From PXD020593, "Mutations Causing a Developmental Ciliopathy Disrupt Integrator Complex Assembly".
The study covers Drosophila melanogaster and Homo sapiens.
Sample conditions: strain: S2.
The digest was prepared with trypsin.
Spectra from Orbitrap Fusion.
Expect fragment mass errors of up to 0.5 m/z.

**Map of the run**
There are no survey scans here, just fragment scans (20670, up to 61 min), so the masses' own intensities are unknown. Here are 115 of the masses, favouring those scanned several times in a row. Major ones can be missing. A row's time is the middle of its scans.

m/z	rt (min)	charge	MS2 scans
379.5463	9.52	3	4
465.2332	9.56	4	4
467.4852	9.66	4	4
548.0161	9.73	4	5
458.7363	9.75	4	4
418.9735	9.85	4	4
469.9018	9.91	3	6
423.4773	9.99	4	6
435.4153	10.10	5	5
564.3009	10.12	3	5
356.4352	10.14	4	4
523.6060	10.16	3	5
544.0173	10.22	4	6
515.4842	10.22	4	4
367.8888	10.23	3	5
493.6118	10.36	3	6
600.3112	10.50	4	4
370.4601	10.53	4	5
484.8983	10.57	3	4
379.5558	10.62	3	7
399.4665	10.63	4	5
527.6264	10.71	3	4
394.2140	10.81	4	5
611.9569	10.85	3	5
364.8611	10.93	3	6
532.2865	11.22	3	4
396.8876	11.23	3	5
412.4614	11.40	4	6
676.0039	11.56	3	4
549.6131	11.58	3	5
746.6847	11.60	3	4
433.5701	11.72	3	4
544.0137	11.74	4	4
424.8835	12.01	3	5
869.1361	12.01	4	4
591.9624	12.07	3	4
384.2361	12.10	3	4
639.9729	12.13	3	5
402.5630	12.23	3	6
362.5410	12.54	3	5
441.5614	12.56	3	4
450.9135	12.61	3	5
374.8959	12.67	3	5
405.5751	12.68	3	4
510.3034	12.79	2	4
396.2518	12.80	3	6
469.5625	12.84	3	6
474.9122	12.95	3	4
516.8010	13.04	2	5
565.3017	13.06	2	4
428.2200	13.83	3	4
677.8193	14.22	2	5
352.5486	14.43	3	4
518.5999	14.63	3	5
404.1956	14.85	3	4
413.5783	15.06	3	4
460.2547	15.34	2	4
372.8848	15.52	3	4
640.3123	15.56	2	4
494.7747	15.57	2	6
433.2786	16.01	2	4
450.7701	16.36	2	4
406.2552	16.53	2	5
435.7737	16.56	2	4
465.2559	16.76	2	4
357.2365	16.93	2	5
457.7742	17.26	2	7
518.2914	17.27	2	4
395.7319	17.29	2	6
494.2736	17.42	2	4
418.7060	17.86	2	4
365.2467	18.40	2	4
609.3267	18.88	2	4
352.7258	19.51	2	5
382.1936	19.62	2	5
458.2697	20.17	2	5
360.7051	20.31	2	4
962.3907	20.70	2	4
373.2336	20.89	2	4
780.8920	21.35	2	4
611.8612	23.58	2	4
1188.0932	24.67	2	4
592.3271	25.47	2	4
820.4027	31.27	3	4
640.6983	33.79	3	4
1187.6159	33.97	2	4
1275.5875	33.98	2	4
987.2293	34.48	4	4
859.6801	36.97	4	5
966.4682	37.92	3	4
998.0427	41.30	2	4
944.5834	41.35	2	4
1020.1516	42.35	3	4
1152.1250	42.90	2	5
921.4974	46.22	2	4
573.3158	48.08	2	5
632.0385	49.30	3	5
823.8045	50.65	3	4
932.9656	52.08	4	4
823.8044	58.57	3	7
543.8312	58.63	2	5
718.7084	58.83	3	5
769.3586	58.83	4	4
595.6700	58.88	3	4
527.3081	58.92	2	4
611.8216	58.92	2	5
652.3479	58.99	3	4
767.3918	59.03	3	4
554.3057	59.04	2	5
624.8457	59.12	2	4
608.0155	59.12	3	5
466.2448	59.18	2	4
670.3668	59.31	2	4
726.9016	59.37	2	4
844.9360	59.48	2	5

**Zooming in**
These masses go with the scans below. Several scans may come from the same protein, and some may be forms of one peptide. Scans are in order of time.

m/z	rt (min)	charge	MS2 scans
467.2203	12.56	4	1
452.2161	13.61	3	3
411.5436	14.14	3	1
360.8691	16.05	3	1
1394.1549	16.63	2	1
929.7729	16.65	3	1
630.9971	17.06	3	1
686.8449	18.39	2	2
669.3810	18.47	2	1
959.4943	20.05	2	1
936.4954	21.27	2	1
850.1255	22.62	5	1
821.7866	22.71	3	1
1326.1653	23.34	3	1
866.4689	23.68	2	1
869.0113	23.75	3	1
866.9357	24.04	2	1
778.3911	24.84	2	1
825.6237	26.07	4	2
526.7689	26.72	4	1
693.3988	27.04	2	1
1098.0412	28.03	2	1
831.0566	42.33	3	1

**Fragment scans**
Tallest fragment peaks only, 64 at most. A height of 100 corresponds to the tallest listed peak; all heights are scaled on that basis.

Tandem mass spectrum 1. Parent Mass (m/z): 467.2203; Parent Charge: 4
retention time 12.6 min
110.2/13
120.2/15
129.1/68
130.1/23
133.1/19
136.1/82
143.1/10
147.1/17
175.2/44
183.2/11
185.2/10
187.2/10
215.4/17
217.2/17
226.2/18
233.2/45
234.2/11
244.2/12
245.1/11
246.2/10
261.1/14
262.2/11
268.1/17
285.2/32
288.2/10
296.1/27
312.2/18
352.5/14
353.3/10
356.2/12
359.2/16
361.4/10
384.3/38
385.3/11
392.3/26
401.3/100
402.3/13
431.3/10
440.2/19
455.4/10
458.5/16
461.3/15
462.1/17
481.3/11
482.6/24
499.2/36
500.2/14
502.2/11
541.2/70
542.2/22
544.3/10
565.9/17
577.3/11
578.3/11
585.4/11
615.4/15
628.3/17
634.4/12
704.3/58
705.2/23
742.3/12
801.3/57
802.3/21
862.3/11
Fragment ions:
- 175.2: y1+ +R
- 312.2: y2+ +H
- 440.2: y3+ +Q
- 541.2: y4+ +T
- 704.3: y5+ +Y
- 801.3: y6+ +P
- 401.3: y6++
- 285.2: b3+ +KGV
- 143.1: b3++
- 384.3: b4+ +V
- 499.2: b5+ +D
- 628.3: b6+ +E
- 356.2: a4+
- 742.3: b7+ or y11++
- 136.1: Y immonium
- 385.3: b4+ 13C
- 500.2: b5+ 13C
- 542.2: y4+ 13C
- 705.2: y5+ 13C
- 802.3: y6+ 13C
Sequences that fit:
  KGVVDENC[+57.0215]YPYTQHR - 0.99
Protein: RE01730p (Swim, Q7JWQ7)

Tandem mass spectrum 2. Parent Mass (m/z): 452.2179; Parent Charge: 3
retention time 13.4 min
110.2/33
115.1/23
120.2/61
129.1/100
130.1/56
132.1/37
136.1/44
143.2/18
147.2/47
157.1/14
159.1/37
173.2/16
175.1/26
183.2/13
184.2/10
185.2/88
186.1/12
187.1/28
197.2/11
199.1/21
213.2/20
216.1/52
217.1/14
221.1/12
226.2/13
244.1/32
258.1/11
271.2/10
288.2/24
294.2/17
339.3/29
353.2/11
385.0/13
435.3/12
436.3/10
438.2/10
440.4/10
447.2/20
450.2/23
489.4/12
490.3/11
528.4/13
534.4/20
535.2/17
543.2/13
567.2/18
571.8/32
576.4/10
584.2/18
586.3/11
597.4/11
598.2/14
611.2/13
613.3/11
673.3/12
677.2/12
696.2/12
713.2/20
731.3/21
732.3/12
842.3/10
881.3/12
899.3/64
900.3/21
Fragment ions:
- 147.2: y1+ +K
- 447.2: y4+ +NGE
- 584.2: y5+ +H
- 713.2: y6+ +E
- 842.3: y7+ +E
- 899.3: y8+ +G
- 450.2: y8++
- 543.2: y9++ +W
- 571.8: y10++ +G
- 213.2: b2+ +LV
- 129.1: y1-H2O+
- 258.1: y2-H2O+
- 567.2: y5-NH3+
- 438.2: b4-H2O+
- 185.2: a2+
- 110.2: H immonium
- 159.1: W immonium
- 900.3: y8+ 13C
Sequences that fit:
  LVGWGEEHNGEK - 0.99
Protein: RE01730p (Swim, Q7JWQ7)

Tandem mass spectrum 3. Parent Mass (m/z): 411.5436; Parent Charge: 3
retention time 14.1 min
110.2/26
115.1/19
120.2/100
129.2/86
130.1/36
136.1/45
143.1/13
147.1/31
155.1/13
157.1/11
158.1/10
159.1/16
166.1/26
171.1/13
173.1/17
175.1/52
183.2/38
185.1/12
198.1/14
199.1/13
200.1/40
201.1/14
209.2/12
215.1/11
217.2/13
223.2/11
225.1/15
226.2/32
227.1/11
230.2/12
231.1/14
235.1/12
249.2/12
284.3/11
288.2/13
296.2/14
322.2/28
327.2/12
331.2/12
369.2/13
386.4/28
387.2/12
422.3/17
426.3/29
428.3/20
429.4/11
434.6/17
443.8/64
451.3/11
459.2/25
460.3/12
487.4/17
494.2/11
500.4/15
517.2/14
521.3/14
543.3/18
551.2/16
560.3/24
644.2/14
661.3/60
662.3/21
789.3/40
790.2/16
Fragment ions:
- 175.1: y1+ +R
- 322.2: y2+ +F
- 459.2: y3+ +H
- 560.3: y4+ +T
- 661.3: y5+ +T
- 331.2: y5++
- 789.3: y6+ +Q
- 443.8: y7++ +P
- 517.2: y8++ +F
- 200.1: b2+ +AQ
- 157.1: y1-H2O+
- 426.3: b4-H2O+
- 110.2: H immonium
- 120.2: F immonium
- 662.3: y5+ 13C
- 790.2: y6+ 13C
Sequences that fit:
  AQFPQTTHFR - 0.99
Protein: Retrovirus-related Gag polyprotein from transposon 297 (gag, P20828)

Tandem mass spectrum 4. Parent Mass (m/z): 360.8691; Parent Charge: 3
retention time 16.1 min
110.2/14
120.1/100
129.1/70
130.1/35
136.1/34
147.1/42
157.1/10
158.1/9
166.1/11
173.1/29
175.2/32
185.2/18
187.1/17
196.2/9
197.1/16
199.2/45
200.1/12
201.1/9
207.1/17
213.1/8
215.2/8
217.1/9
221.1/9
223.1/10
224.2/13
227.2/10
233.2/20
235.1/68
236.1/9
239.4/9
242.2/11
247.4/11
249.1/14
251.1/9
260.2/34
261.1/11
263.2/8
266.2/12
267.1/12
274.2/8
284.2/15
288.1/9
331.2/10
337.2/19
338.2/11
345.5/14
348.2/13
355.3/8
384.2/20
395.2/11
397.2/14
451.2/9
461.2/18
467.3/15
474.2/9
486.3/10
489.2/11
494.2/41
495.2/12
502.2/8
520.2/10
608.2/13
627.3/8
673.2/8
Fragment ions:
- 147.1: y1+ +K
- 260.2: y2+ +I
- 520.2: b4+
- 129.1: y1-H2O+
- 502.2: b4-H2O+
- 136.1: Y immonium
Sequences that fit:
  YENLTSIIK - 0.90
Protein: Eukaryotic translation initiation factor 3 subunit C (eIF3c, A1ZAX1)

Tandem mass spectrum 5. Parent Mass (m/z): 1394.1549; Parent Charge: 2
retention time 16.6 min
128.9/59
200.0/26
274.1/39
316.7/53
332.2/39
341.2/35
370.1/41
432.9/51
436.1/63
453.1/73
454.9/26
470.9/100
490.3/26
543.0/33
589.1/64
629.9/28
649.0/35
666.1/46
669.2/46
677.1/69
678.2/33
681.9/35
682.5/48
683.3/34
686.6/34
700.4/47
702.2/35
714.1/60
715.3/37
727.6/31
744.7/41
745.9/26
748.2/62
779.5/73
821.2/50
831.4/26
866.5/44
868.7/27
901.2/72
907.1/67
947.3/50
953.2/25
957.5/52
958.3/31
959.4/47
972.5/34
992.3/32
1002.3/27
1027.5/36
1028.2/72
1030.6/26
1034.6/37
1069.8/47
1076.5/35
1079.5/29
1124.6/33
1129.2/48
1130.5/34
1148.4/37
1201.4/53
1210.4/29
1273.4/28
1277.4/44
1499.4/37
Fragment ions:
- 332.2: y3+ +GQK
- 432.9: y4+ +T
- 490.3: y5+ +G
- 779.5: y8+ +TST
- 866.5: y9+ +S
- 953.2: y10+ +S
- 907.1: y21++
- 470.9: b5+
- 700.4: b7+ +TQ
- 453.1: b5-H2O+
- 1130.5: b11-NH3+
- 1201.4: b12-NH3+
Sequences that fit:
  TPSGQTQQFATAATSTGAAGSSTSTGTGQK - 0.90
Protein: LD22513p (Rcd1, Q8T076)

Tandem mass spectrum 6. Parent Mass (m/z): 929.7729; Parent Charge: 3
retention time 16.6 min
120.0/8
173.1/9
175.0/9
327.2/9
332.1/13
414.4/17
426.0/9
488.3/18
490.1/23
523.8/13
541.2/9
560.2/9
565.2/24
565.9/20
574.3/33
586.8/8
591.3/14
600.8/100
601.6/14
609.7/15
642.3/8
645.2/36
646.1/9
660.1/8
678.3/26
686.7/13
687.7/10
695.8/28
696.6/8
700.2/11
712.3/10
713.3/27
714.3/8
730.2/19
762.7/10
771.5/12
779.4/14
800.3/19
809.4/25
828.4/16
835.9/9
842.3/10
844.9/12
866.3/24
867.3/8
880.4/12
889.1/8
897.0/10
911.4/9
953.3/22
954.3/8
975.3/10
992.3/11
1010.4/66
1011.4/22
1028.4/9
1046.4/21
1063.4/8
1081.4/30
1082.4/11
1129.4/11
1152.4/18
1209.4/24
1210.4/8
Same neutral mass as scan 5, at another charge and at about the same time. Recurring here: that scan's b7+, y3+, y5+, y8+, y9+ and y10+.
Fragment ions:
- 332.1: y3+ +GQK
- 490.1: y5+ +GT
- 591.3: y6+ +T
- 678.3: y7+ +S
- 779.4: y8+ +T
- 866.3: y9+ +S
- 953.3: y10+ +S
- 1010.4: y11+ +G
- 1081.4: y12+ +A
- 541.2: y12++
- 1152.4: y13+ +A
- 1209.4: y14+ +G
- 700.2: b7+
- 828.4: b8+ +Q
- 975.3: b9+ +F
- 1046.4: b10+ +A
- 574.3: b11++ +T
- 645.2: b13++ +AA
- 889.1: b19++
- 992.3: y11-H2O+
- 1063.4: y12-H2O+
- 1028.4: b10-H2O+
- 1129.4: b11-H2O+
- 730.2: b15-H2O++
- 809.4: b17-H2O++
- 844.9: b18-H2O++
- 880.4: b19-H2O++
- 800.3: a8+
- 120.0: F immonium
- 867.3: y9+ 13C
- 954.3: y10+ 13C
- 1011.4: y11+ 13C
- 1082.4: y12+ 13C
- 1210.4: y14+ 13C
Sequences that fit:
  TPSGQTQQFATAATSTGAAGSSTSTGTGQK - 0.98
Protein: LD22513p (Rcd1, Q8T076)

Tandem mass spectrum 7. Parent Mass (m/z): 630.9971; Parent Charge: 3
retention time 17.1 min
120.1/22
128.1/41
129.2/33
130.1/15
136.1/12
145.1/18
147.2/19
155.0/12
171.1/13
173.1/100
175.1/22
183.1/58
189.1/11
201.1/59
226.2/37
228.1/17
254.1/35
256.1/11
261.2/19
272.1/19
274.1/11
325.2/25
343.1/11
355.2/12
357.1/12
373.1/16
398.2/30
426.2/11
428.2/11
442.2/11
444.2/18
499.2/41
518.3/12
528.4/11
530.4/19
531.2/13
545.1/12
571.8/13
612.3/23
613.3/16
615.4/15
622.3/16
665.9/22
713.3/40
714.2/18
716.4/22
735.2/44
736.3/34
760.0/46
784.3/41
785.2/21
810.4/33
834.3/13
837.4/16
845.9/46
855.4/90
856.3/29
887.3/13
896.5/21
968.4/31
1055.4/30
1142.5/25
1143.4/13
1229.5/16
Fragment ions:
- 147.2: y1+ +K
- 261.2: y2+ +N
- 398.2: y3+ +H
- 499.2: y4+ +T
- 612.3: y5+ +L
- 713.3: y6+ +T
- 357.1: y6++
- 784.3: y7+ +A
- 855.4: y8+ +A
- 428.2: y8++
- 968.4: y9+ +I
- 1055.4: y10+ +S
- 528.4: y10++
- 1142.5: y11+ +S
- 571.8: y11++
- 1229.5: y12+ +S
- 615.4: y12++
- 665.9: y13++ +T
- 444.2: y13+++
- 716.4: y14++ +T
- 760.0: y15++ +S
- 810.4: y16++ +T
- 845.9: y17++ +A
- 896.5: y18++ +T
- 201.1: b2+ +VT
- 272.1: b3+ +A
- 373.1: b4+ +T
- 183.1: b2-H2O+
- 254.1: b3-H2O+
- 355.2: b4-H2O+
- 442.2: b5-H2O+
- 173.1: a2+
- 714.2: y6+ 13C
- 785.2: y7+ 13C
- 856.3: y8+ 13C
- 1143.4: y11+ 13C
Sequences that fit:
  VTATSTTSSSIAATLTHNK - 0.99
Protein: LD22513p (Rcd1, Q8T076)

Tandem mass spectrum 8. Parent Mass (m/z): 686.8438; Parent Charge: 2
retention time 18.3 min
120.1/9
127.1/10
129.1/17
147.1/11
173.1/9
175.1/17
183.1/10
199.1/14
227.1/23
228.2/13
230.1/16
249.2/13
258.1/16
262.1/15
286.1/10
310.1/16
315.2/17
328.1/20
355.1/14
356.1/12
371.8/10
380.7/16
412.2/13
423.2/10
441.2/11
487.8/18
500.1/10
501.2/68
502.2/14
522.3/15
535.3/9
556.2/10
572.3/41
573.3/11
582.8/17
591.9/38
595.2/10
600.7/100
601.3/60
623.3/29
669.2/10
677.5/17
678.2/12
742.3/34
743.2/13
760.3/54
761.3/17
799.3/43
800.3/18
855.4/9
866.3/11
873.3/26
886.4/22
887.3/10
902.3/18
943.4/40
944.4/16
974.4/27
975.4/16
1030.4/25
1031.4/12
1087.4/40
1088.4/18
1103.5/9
Fragment ions:
- 175.1: y1+ +R
- 262.1: y2+ +S
- 522.3: y4+ +FI
- 623.3: y5+ +T
- 760.3: y6+ +H
- 380.7: y6++
- 873.3: y7+ +L
- 974.4: y8+ +T
- 487.8: y8++
- 1103.5: y9+ +E
- 600.7: y10++ +P
- 173.1: b2+ +GD
- 500.1: b5+ +PET
- 855.4: y7-H2O+
- 591.9: y10-H2O++
- 595.2: b6-H2O+
- 120.1: F immonium
- 761.3: y6+ 13C
- 975.4: y8+ 13C
Sequences that fit:
  GDPETLHTFISR - 0.99
Protein: Retrovirus-related Gag polyprotein from transposon 297 (gag, P20828)

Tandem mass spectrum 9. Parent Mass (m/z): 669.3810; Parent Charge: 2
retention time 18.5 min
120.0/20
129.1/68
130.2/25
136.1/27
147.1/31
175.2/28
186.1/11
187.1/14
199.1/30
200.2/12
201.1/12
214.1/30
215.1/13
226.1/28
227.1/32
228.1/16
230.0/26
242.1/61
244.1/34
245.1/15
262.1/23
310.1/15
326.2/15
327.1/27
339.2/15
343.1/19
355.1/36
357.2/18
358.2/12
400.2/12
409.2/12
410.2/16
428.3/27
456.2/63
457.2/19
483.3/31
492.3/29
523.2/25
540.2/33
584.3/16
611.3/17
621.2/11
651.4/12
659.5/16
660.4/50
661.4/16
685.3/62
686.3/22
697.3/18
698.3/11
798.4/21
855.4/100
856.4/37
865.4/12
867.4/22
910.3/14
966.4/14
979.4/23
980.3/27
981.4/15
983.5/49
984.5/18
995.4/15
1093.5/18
Fragment ions:
- 175.2: y1+ +R
- 343.1: y3+ +PA
- 855.4: y8+
- 428.3: y8++
- 983.5: y9+ +K
- 492.3: y9++
- 227.1: b2+ +EP
- 355.1: b3+ +K
- 483.3: b4+ +K
- 995.4: b9+
- 326.2: y3-NH3+
- 199.1: a2+
- 327.1: a3+
- 660.4: parent-H2O++
- 856.4: y8+ 13C
- 984.5: y9+ 13C
Sequences that fit:
  EPKKSKPAEPAR - 0.99
Protein: Protein tudor (tud, P25823)

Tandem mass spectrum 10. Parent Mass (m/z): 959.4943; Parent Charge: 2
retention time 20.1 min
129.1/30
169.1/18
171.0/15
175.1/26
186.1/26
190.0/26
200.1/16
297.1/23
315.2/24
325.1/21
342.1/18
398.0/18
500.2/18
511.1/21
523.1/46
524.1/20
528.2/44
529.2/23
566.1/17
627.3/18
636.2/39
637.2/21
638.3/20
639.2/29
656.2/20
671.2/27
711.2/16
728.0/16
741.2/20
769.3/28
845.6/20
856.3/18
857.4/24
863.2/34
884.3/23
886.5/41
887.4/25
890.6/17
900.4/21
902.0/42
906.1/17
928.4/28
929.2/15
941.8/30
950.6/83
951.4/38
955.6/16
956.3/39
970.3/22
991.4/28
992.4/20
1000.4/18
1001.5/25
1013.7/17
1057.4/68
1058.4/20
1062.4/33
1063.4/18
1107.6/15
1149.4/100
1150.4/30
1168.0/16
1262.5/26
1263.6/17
Fragment ions:
- 175.1: y1+ +R
- 523.1: y4+ +SC[+57.0215]T
- 636.2: y5+ +L
- 863.2: y7+ +NI
- 991.4: y8+ +Q
- 1062.4: y9+ +A
- 1149.4: y10+ +S
- 1262.5: y11+ +L
- 186.1: b2+ +GK
- 315.2: b3+ +E
- 528.2: b5+ +NV
- 656.2: b6+ +Q
- 769.3: b7+ +L
- 856.3: b8+ +S
- 169.1: b2-NH3+
- 297.1: b3-H2O+
- 511.1: b5-NH3+
- 639.2: b6-NH3+
- 500.2: a5+
- 950.6: parent-H2O++
- 524.1: y4+ 13C
- 637.2: y5+ 13C
- 992.4: y8+ 13C
- 1063.4: y9+ 13C
- 1150.4: y10+ 13C
- 1263.6: y11+ 13C
Sequences that fit:
  GKENVQLSAQNILSC[+57.0215]TR - 0.99
Protein: RE01730p (Swim, Q7JWQ7)

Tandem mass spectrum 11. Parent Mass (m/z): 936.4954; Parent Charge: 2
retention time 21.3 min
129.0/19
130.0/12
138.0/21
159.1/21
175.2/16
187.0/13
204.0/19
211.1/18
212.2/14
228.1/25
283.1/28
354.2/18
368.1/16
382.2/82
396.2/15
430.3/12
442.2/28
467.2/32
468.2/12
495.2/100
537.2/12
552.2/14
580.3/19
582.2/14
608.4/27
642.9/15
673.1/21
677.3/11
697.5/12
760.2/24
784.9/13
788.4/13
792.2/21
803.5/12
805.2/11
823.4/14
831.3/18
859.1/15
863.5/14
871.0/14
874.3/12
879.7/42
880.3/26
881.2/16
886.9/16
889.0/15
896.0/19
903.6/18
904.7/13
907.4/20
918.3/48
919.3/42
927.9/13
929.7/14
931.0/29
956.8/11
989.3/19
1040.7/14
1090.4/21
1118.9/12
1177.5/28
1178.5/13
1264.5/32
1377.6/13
Fragment ions:
- 175.2: y1+ +R
- 442.2: y4+ +PGL
- 760.2: y8+
- 831.3: y9+ +A
- 918.3: y10+ +S
- 989.3: y11+ +A
- 1090.4: y12+ +T
- 1177.5: y13+ +S
- 1264.5: y14+ +S
- 1377.6: y15+ +I
- 879.7: y20++
- 211.1: b2+ +IP
- 396.2: b5+ +GGA
- 495.2: b6+ +V
- 677.3: b8-H2O+
- 368.1: a5+
- 467.2: a6+
- 580.3: a7+
- 1178.5: y13+ 13C
Sequences that fit:
  IPGGAVISSTASASSGSPGLR - 0.99
Protein: LD22513p (Rcd1, Q8T076)

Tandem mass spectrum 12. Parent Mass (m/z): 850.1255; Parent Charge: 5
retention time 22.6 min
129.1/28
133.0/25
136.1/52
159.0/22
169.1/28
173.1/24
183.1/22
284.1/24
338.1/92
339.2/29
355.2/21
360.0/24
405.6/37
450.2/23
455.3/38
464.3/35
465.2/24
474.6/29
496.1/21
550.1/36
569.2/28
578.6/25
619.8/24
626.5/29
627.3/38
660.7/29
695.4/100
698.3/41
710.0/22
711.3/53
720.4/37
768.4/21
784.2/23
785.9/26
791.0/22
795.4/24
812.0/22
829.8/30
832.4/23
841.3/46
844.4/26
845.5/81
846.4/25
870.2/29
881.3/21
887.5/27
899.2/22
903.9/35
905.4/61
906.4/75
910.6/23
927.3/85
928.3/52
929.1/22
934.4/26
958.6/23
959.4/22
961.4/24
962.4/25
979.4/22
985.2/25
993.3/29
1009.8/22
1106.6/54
Fragment ions:
- 338.1: y2+ +YR
- 550.1: y4+ +PD
- 710.0: y5+ +C[+57.0215]
- 870.2: y6+ +C[+57.0215]
- 985.2: y7+ +D
- 695.4: y11++
- 1106.6: y17++
- 845.5: y19+++ +YC[+57.0215]
- 927.3: b8+
- 464.3: b8++
- 569.2: b10++ +PI
- 720.4: b13++ +SNT
- 496.1: a4+
- 899.2: y20+++ or a8+
- 136.1: Y immonium
- 928.3: b8+ 13C
Sequences that fit:
  DRHDGC[+57.0215]SVPISNTLC[+57.0215]YC[+57.0215]DEFC[+57.0215]DRDDSSDC[+57.0215]C[+57.0215]PDYR - 0.90
Protein: RE01730p (Swim, Q7JWQ7)

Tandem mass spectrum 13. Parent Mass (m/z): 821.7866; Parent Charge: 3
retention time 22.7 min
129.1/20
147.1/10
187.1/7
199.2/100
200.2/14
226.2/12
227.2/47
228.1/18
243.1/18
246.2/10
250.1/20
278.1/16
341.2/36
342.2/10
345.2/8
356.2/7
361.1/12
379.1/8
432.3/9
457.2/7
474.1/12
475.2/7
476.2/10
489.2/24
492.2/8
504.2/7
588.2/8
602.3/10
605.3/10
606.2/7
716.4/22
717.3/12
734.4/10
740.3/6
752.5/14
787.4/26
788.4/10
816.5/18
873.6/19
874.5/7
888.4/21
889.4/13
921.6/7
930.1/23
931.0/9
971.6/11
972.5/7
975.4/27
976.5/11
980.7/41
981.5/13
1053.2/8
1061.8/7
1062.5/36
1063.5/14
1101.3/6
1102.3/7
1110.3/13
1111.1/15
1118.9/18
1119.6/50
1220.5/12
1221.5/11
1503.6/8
Fragment ions:
- 147.1: y1+ +K
- 246.2: y2+ +V
- 345.2: y3+ +V
- 432.3: y4+ +S
- 489.2: y5+ +G
- 602.3: y6+ +I
- 716.4: y7+ +N
- 787.4: y8+ +A
- 888.4: y9+ +T
- 975.4: y10+ +S
- 1062.5: y11+ +S
- 1220.5: y13+ +GT
- 1503.6: y16+ +PSV
- 752.5: y16++
- 816.5: y17++ +K
- 873.6: y18++ +N
- 930.1: y19++ +L
- 980.7: y20++ +T
- 1119.6: y22++ +NY
- 227.2: b2+ +LI
- 341.2: b3+ +N
- 504.2: b4+ +Y
- 605.3: b5+ +T
- 129.1: y1-H2O+
- 971.6: y20-H2O++
- 1053.2: y21-H2O++
- 588.2: b5-NH3+
- 199.2: a2+
- 476.2: a4+
- 717.3: y7+ 13C
- 889.4: y9+ 13C
- 976.5: y10+ 13C
- 1063.5: y11+ 13C
- 1221.5: y13+ 13C
Sequences that fit:
  LINYTLNKPSVGTSSTANIGSVVK - 0.99
Protein: LD22513p (Rcd1, Q8T076)

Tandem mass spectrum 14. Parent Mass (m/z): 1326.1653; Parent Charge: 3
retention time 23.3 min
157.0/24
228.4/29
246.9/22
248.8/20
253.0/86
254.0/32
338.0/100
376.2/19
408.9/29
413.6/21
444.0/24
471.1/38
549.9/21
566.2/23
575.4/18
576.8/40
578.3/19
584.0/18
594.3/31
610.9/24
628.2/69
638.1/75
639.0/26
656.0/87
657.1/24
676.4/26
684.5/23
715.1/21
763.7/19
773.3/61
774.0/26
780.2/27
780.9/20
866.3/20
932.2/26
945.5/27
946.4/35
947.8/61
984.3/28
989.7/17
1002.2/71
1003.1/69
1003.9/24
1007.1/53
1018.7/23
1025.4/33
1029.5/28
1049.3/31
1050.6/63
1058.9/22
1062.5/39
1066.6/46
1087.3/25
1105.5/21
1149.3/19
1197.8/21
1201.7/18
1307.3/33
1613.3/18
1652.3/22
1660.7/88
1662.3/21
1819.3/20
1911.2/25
Fragment ions:
- 338.0: y2+ +YR
- 549.9: y4+ +PD
- 773.3: y12++
- 984.3: y15++ +FC[+57.0215]D
- 253.0: b2+ +HD
- 656.0: b6+
- 866.3: b8+ +PI
- 1819.3: b30++
- 157.0: y1-H2O+
- 1149.3: b19-H2O++
- 638.1: b6-H2O+ or y10++
- 1049.3: y16++ or b10-H2O+
- 1660.7: y26++ or y13+
- 1911.2: y31-NH3++ or y31-H2O++
- 657.1: b6+ 13C
Sequences that fit:
  HDGC[+57.0215]SVPISNTLC[+57.0215]YC[+57.0215]DEFC[+57.0215]DRDDSSDC[+57.0215]C[+57.0215]PDYR picked at isotope +1 - 0.90
Protein: RE01730p (Swim, Q7JWQ7)

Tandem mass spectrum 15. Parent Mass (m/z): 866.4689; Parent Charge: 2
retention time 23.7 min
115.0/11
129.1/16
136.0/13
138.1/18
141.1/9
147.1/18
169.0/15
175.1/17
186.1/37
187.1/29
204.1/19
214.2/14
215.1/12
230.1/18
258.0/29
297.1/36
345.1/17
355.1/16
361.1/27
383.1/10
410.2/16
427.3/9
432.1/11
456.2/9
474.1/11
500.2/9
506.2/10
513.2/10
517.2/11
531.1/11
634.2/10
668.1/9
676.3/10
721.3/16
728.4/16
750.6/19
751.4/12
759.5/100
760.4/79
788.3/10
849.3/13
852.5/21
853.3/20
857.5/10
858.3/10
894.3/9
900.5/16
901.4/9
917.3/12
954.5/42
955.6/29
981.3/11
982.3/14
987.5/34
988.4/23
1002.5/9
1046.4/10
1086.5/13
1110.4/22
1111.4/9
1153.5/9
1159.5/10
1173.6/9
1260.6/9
Fragment ions:
- 147.1: y1+ +K
- 361.1: y3+ +TL
- 474.1: y4+ +I
- 900.5: y8+
- 987.5: y9+ +S
- 1086.5: y10+ +V
- 1173.6: y11+ +S
- 1260.6: y12+ +S
- 759.5: y14++ +PC[+57.0215]
- 129.1: y1-H2O+
- 456.2: y4-H2O+
- 531.1: a5+
- 857.5: parent-H2O++
- 901.4: y8+ 13C
- 988.4: y9+ 13C
Sequences that fit:
  TLPC[+57.0215]SSVSGQQIITLK - 0.99
Protein: LD22513p (Rcd1, Q8T076)

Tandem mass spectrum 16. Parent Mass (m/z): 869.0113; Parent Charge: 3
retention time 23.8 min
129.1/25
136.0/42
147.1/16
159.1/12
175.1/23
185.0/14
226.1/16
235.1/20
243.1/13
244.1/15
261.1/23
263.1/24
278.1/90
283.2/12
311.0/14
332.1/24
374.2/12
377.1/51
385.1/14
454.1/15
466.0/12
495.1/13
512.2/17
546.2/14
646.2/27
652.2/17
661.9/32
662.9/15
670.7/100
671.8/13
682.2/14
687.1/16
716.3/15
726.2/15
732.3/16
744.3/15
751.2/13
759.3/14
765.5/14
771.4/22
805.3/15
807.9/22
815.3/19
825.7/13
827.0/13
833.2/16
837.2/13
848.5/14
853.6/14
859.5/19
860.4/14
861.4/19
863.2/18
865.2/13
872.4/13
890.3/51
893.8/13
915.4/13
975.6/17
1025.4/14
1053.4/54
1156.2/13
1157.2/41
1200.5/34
Fragment ions:
- 175.1: y1+ +R
- 726.2: y5+
- 975.6: y15++
- 1025.4: y16++ +V
- 377.1: b7++
- 235.1: b2-H2O+
- 863.2: parent-H2O+++
- 136.0: Y immonium
Sequences that fit:
  HDGC[+57.0215]SVPISNTLC[+57.0215]YC[+57.0215]DEFC[+57.0215]DR - 0.90
Protein: RE01730p (Swim, Q7JWQ7)

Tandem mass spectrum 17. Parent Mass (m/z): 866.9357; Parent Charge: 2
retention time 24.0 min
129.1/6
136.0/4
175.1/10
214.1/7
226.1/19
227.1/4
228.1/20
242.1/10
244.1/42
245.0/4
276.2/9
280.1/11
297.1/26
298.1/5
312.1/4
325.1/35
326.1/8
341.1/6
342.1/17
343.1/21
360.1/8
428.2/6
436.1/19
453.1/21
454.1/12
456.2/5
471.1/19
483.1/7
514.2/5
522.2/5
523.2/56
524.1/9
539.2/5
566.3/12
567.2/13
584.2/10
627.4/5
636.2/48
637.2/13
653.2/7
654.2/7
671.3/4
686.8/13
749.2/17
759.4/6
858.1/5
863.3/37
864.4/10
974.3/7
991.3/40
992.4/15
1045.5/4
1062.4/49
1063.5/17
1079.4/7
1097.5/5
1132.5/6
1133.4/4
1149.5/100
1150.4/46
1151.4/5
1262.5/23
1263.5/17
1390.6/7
Relative to scan 10, this peptide measures about 185.12 Da lighter. The peaks in common include scan 10's y1+, y4+, y5+, y7+, y8+, y9+, y10+ and y11+. Moved by the same mass: that scan's b5+ to 343.1 (b3+ here), b6+ to 471.1 (b4+ here), b7+ to 584.2 (b5+ here), b8+ to 671.3 (b6+ here).
Fragment ions:
- 175.1: y1+ +R
- 276.2: y2+ +T
- 436.1: y3+ +C[+57.0215]
- 523.2: y4+ +S
- 636.2: y5+ +L
- 749.2: y6+ +I
- 863.3: y7+ +N
- 991.3: y8+ +Q
- 1062.4: y9+ +A
- 1149.5: y10+ +S
- 1262.5: y11+ +L
- 1390.6: y12+ +Q
- 244.1: b2+ +EN
- 343.1: b3+ +V
- 471.1: b4+ +Q
- 584.2: b5+ +L
- 671.3: b6+ +S
- 1097.5: b10+
- 974.3: y8-NH3+
- 1045.5: y9-NH3+
- 1132.5: y10-NH3+
- 686.8: y12-H2O++
- 226.1: b2-H2O+
- 325.1: b3-H2O+
- 453.1: b4-H2O+
- 567.2: b5-NH3+
- 653.2: b6-H2O+
- 654.2: b6-NH3+
- 1079.4: b10-H2O+
- 566.3: b5-H2O+ or y10-H2O++
- 858.1: parent-H2O++
- 524.1: y4+ 13C
- 637.2: y5+ 13C
- 864.4: y7+ 13C
- 992.4: y8+ 13C
- 1063.5: y9+ 13C
- 1133.4: y10-NH3+ 13C
- 1150.4: y10+ 13C
- 1263.5: y11+ 13C
Sequences that fit:
  ENVQLSAQNILSC[+57.0215]TR - 0.99
Protein: RE01730p (Swim, Q7JWQ7)

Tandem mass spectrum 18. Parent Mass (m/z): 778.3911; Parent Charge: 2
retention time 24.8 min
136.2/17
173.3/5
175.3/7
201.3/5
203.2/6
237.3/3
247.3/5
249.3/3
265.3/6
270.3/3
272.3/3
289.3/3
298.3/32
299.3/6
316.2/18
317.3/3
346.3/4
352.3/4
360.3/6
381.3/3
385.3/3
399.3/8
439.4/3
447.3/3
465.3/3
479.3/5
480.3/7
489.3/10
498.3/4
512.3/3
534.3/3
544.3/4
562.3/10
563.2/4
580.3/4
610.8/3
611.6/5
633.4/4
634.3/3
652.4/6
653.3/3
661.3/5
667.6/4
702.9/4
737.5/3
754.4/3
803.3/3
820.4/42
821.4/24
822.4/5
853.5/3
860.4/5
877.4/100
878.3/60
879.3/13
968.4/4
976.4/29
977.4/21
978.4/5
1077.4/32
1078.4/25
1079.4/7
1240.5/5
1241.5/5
Fragment ions:
- 289.3: y2+ +NR
- 489.3: y4+ +SL
- 652.4: y5+ +Y
- 820.4: y7+ +PA
- 877.4: y8+ +G
- 439.4: y8++
- 976.4: y9+ +V
- 1077.4: y10+ +T
- 203.2: b2+ +DS
- 316.2: b3+ +L
- 479.3: b4+ +Y
- 580.3: b5+ +T
- 385.3: y3-NH3+
- 803.3: y7-NH3+
- 860.4: y8-NH3+
- 298.3: b3-H2O+
- 562.3: b5-H2O+
- 661.3: b6-H2O+
- 136.2: Y immonium
- 563.2: b5-H2O+ 13C
- 653.3: y5+ 13C
- 821.4: y7+ 13C
- 878.3: y8+ 13C
- 977.4: y9+ 13C
- 1078.4: y10+ 13C
Sequences that fit:
  DSLYTVGPAYSLNR - 0.99
Protein: RE01730p (Swim, Q7JWQ7)

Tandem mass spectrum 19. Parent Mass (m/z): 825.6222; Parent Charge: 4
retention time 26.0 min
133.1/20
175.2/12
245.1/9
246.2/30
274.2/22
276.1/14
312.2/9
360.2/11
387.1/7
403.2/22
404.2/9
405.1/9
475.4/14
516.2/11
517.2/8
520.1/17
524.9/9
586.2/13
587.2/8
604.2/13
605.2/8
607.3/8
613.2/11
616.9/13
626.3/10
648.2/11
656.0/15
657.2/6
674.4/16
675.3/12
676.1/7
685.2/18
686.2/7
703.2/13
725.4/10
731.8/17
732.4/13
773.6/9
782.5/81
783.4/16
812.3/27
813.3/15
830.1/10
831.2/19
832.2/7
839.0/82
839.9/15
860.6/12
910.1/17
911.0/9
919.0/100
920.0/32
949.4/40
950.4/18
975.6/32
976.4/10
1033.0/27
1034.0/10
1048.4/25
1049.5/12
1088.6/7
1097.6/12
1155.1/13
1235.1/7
Fragment ions:
- 175.2: y1+ +R
- 312.2: y2+ +H
- 626.3: y5+ +NSI
- 725.4: y6+ +V
- 949.4: y8+ +HS
- 475.4: y8++
- 1048.4: y9+ +V
- 524.9: y9++
- 616.9: y11++ +AI
- 674.4: y12++ +D
- 782.5: y14++ +TD
- 839.0: y15++ +L
- 919.0: y16++ +C[+57.0215]
- 613.2: y16+++
- 975.6: y17++ +L
- 1033.0: y18++ +D
- 1097.6: y19++ +E
- 1155.1: y20++ +D
- 1235.1: y21++ +C[+57.0215]
- 274.2: b2+ +C[+57.0215]L
- 403.2: b3+ +E
- 604.2: b6+ +GGS
- 703.2: b7+ +V
- 831.2: b8+ +Q
- 586.2: b6-H2O+
- 685.2: b7-H2O+
- 133.1: a1+
- 246.2: a2+
- 812.3: y7+ or b14++
- 686.2: b7-H2O+ 13C
- 832.2: b8+ 13C
- 950.4: y8+ 13C
- 1049.5: y9+ 13C
Sequences that fit:
  C[+57.0215]LEGGSVQC[+57.0215]DEDLC[+57.0215]LTDDAIVHSVNSIHR - 0.99
Protein: RE01730p (Swim, Q7JWQ7)

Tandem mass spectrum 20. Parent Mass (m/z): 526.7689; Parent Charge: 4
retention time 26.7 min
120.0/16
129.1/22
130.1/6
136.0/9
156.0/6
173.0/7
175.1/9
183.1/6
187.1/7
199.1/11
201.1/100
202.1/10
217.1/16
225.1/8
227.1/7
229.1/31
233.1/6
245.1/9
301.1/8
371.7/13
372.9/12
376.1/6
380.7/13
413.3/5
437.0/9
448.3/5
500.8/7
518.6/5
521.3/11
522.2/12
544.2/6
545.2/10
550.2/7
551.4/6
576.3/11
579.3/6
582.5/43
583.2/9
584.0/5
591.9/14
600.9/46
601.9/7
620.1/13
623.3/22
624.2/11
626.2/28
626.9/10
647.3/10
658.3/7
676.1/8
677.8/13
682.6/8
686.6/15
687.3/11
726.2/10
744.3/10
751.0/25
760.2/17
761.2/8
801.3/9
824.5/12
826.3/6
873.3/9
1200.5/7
Against scan 8, the neutral mass is about 731.37 Da heavier. Shared peaks include scan 8's y1+, y4+, y5+, y6+, y6++ and y10++.
Fragment ions:
- 175.1: y1+ +R
- 522.2: y4+ +FIS
- 623.3: y5+ +T
- 760.2: y6+ +H
- 380.7: y6++
- 1200.5: y10+
- 600.9: y10++
- 658.3: y11++ +D
- 686.6: y12++ +G
- 751.0: y13++ +K
- 824.5: y14++ +F
- 550.2: y14+++
- 582.5: y15+++ +P
- 626.2: y16+++ +M
- 229.1: b2+ +DI
- 245.1: y2-NH3+
- 591.9: y10-H2O++
- 677.8: y12-H2O++
- 201.1: a2+
- 873.3: y7+ or y15++
- 120.0: F immonium
- 624.2: y5+ 13C
- 761.2: y6+ 13C
Sequences that fit:
  DIMPFKGDPETLHTFISR - 0.99
Protein: Retrovirus-related Gag polyprotein from transposon 297 (gag, P20828)

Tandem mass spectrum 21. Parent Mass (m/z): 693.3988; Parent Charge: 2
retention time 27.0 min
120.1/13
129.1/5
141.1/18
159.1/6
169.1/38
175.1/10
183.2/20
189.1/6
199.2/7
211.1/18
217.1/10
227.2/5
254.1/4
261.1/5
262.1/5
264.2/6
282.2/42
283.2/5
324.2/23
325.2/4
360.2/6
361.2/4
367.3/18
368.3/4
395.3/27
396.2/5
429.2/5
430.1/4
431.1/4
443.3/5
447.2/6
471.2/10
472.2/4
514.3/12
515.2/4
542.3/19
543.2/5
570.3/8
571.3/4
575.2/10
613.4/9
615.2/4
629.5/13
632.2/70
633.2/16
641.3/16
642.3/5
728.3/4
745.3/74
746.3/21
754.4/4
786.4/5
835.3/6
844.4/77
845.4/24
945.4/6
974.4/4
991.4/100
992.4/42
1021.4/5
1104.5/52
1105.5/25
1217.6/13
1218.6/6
Fragment ions:
- 175.1: y1+ +R
- 447.2: y4+ +NSA
- 575.2: y5+ +Q
- 632.2: y6+ +G
- 745.3: y7+ +I
- 844.4: y8+ +V
- 991.4: y9+ +F
- 1104.5: y10+ +L
- 1217.6: y11+ +I
- 169.1: b2+ +AP
- 282.2: b3+ +I
- 395.3: b4+ +L
- 542.3: b5+ +F
- 641.3: b6+ +V
- 754.4: b7+ +I
- 429.2: y4-H2O+
- 615.2: y6-NH3+
- 728.3: y7-NH3+
- 974.4: y9-NH3+
- 264.2: b3-H2O+
- 141.1: a2+
- 254.1: a3+
- 367.3: a4+
- 514.3: a5+
- 613.4: a6+
- 120.1: F immonium
- 396.2: b4+ 13C
- 543.2: b5+ 13C
- 633.2: y6+ 13C
- 642.3: b6+ 13C
- 746.3: y7+ 13C
- 845.4: y8+ 13C
- 992.4: y9+ 13C
- 1105.5: y10+ 13C
- 1218.6: y11+ 13C
Sequences that fit:
  APILFVIGQNSAR - 0.99
Protein: LD22513p (Rcd1, Q8T076)

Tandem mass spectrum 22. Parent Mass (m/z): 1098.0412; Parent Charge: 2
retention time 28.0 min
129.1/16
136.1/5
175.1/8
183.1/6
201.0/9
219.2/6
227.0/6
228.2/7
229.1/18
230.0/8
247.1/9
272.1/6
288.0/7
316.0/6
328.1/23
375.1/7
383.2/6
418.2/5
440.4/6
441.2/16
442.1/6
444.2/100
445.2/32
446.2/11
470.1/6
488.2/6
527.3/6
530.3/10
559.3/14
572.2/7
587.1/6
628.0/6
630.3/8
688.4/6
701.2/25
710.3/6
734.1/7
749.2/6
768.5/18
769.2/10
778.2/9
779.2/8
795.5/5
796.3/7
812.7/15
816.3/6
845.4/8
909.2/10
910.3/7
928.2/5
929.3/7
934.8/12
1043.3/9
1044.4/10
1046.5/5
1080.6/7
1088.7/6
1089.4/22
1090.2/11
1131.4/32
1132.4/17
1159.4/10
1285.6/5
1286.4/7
Fragment ions:
- 175.1: y1+ +R
- 444.2: y4+ +PAT
- 559.3: y5+ +D
- 630.3: y6+ +A
- 701.2: y7+ +A
- 816.3: y8+ +D
- 929.3: y9+ +I
- 1043.3: y10+ +N
- 1286.4: y12+ +QD
- 769.2: y14++ +HL
- 812.7: y15++ +S
- 934.8: y17++ +LM
- 229.1: b2+ +DL
- 328.1: b3+ +V
- 441.2: b4+ +L
- 572.2: b5+ +M
- 796.3: b7+ +SH
- 909.2: b8+ +L
- 778.2: b7-H2O+
- 201.0: a2+
- 442.1: b4+ 13C
- 445.2: y4+ 13C
- 910.3: b8+ 13C
Sequences that fit:
  DLVLMSHLQDNIDAADPATR - 0.99
Protein: Eukaryotic translation initiation factor 3 subunit C (eIF3c, A1ZAX1)

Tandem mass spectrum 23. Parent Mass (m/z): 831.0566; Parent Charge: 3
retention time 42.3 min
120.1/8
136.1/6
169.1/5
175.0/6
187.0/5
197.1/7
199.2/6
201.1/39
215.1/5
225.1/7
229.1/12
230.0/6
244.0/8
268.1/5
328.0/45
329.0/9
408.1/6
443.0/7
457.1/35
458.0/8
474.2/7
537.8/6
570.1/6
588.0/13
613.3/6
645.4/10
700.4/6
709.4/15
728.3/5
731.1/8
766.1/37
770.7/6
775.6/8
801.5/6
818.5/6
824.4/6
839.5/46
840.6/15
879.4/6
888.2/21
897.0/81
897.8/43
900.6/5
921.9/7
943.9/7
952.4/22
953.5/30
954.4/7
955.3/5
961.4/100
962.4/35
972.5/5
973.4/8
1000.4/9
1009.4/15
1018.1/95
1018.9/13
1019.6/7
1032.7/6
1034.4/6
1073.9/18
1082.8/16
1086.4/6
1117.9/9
Fragment ions:
- 645.4: y5+
- 588.0: y9++
- 766.1: y12++ +INE
- 839.5: y13++ +F
- 897.0: y14++ +D
- 1018.1: y16++ +LE
- 1082.8: y17++ +E
- 1117.9: y18++ +A
- 328.0: b3+ +C[+39.9949]LA
- 457.1: b4+ +E
- 570.1: b5+ +L
- 952.4: y15-H2O++
- 229.1: a2+
- 888.2: y14-H2O++ or y14-NH3++
- 961.4: b8+ or y15++
- 1009.4: y16-NH3++ or y16-H2O++
- 1073.9: y17-NH3++ or y17-H2O++
- 120.1: F immonium
- 458.0: b4+ 13C
Sequences that fit:
  C[+39.9949]LAELEDFINEVWEDREGRK - 0.70
Protein: Eukaryotic translation initiation factor 3 subunit C (eIF3c, A1ZAX1), if the peptide is right

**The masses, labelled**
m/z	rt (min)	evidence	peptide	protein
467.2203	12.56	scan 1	KGVVDENC[+57.0215]YPYTQHR	Swim
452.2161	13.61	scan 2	LVGWGEEHNGEK	Swim
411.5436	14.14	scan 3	AQFPQTTHFR	gag
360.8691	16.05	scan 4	YENLTSIIK	eIF3c
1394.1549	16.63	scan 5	TPSGQTQQFATAATSTGAAGSSTSTGTGQK	Rcd1
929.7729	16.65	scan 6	TPSGQTQQFATAATSTGAAGSSTSTGTGQK	Rcd1
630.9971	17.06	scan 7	VTATSTTSSSIAATLTHNK	Rcd1
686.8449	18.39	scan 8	GDPETLHTFISR	gag
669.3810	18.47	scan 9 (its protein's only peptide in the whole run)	EPKKSKPAEPAR	tud (rests on one peptide)
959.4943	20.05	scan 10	GKENVQLSAQNILSC[+57.0215]TR	Swim
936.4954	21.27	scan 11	IPGGAVISSTASASSGSPGLR	Rcd1
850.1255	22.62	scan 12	DRHDGC[+57.0215]SVPISNTLC[+57.0215]YC[+57.0215]DEFC[+57.0215]DRDDSSDC[+57.0215]C[+57.0215]PDYR	Swim
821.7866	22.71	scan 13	LINYTLNKPSVGTSSTANIGSVVK	Rcd1
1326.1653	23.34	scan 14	HDGC[+57.0215]SVPISNTLC[+57.0215]YC[+57.0215]DEFC[+57.0215]DRDDSSDC[+57.0215]C[+57.0215]PDYR picked at isotope +1	Swim
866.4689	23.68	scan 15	TLPC[+57.0215]SSVSGQQIITLK	Rcd1
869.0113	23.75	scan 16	HDGC[+57.0215]SVPISNTLC[+57.0215]YC[+57.0215]DEFC[+57.0215]DR	Swim
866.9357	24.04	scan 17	ENVQLSAQNILSC[+57.0215]TR	Swim
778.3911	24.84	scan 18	DSLYTVGPAYSLNR	Swim
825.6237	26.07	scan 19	C[+57.0215]LEGGSVQC[+57.0215]DEDLC[+57.0215]LTDDAIVHSVNSIHR	Swim
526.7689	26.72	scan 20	DIMPFKGDPETLHTFISR	gag
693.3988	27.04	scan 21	APILFVIGQNSAR	Rcd1
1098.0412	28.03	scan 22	DLVLMSHLQDNIDAADPATR	eIF3c
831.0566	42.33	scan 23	C[+39.9949]LAELEDFINEVWEDREGRK (uncertain)	eIF3c, if the peptide is right

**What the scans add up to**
- Scans 1, 2, 10, 12, 14, 16, 17, 18 and 19: 9 peptides of RE01730p (Swim, Q7JWQ7). These scans cover residues 45-78, 113-141, 232-248, 268-282, 308-321 and 371-382 of its 431 residues.
- Scans 3, 8 and 20: 3 peptides of Retrovirus-related Gag polyprotein from transposon 297 (gag, P20828). These scans cover residues 22-39 and 294-303 of its 414 residues.
- Scans 4 and 22: 2 peptides of Eukaryotic translation initiation factor 3 subunit C (eIF3c, A1ZAX1). These scans cover residues 52-60 and 553-572 of its 910 residues. Scan 23 may belong here too.
- Scans 5, 6, 7, 11, 13, 15 and 21: 6 peptides of LD22513p (Rcd1, Q8T076). These scans cover residues 485-497, 687-756, 1016-1036 and 1047-1065 of its 1066 residues.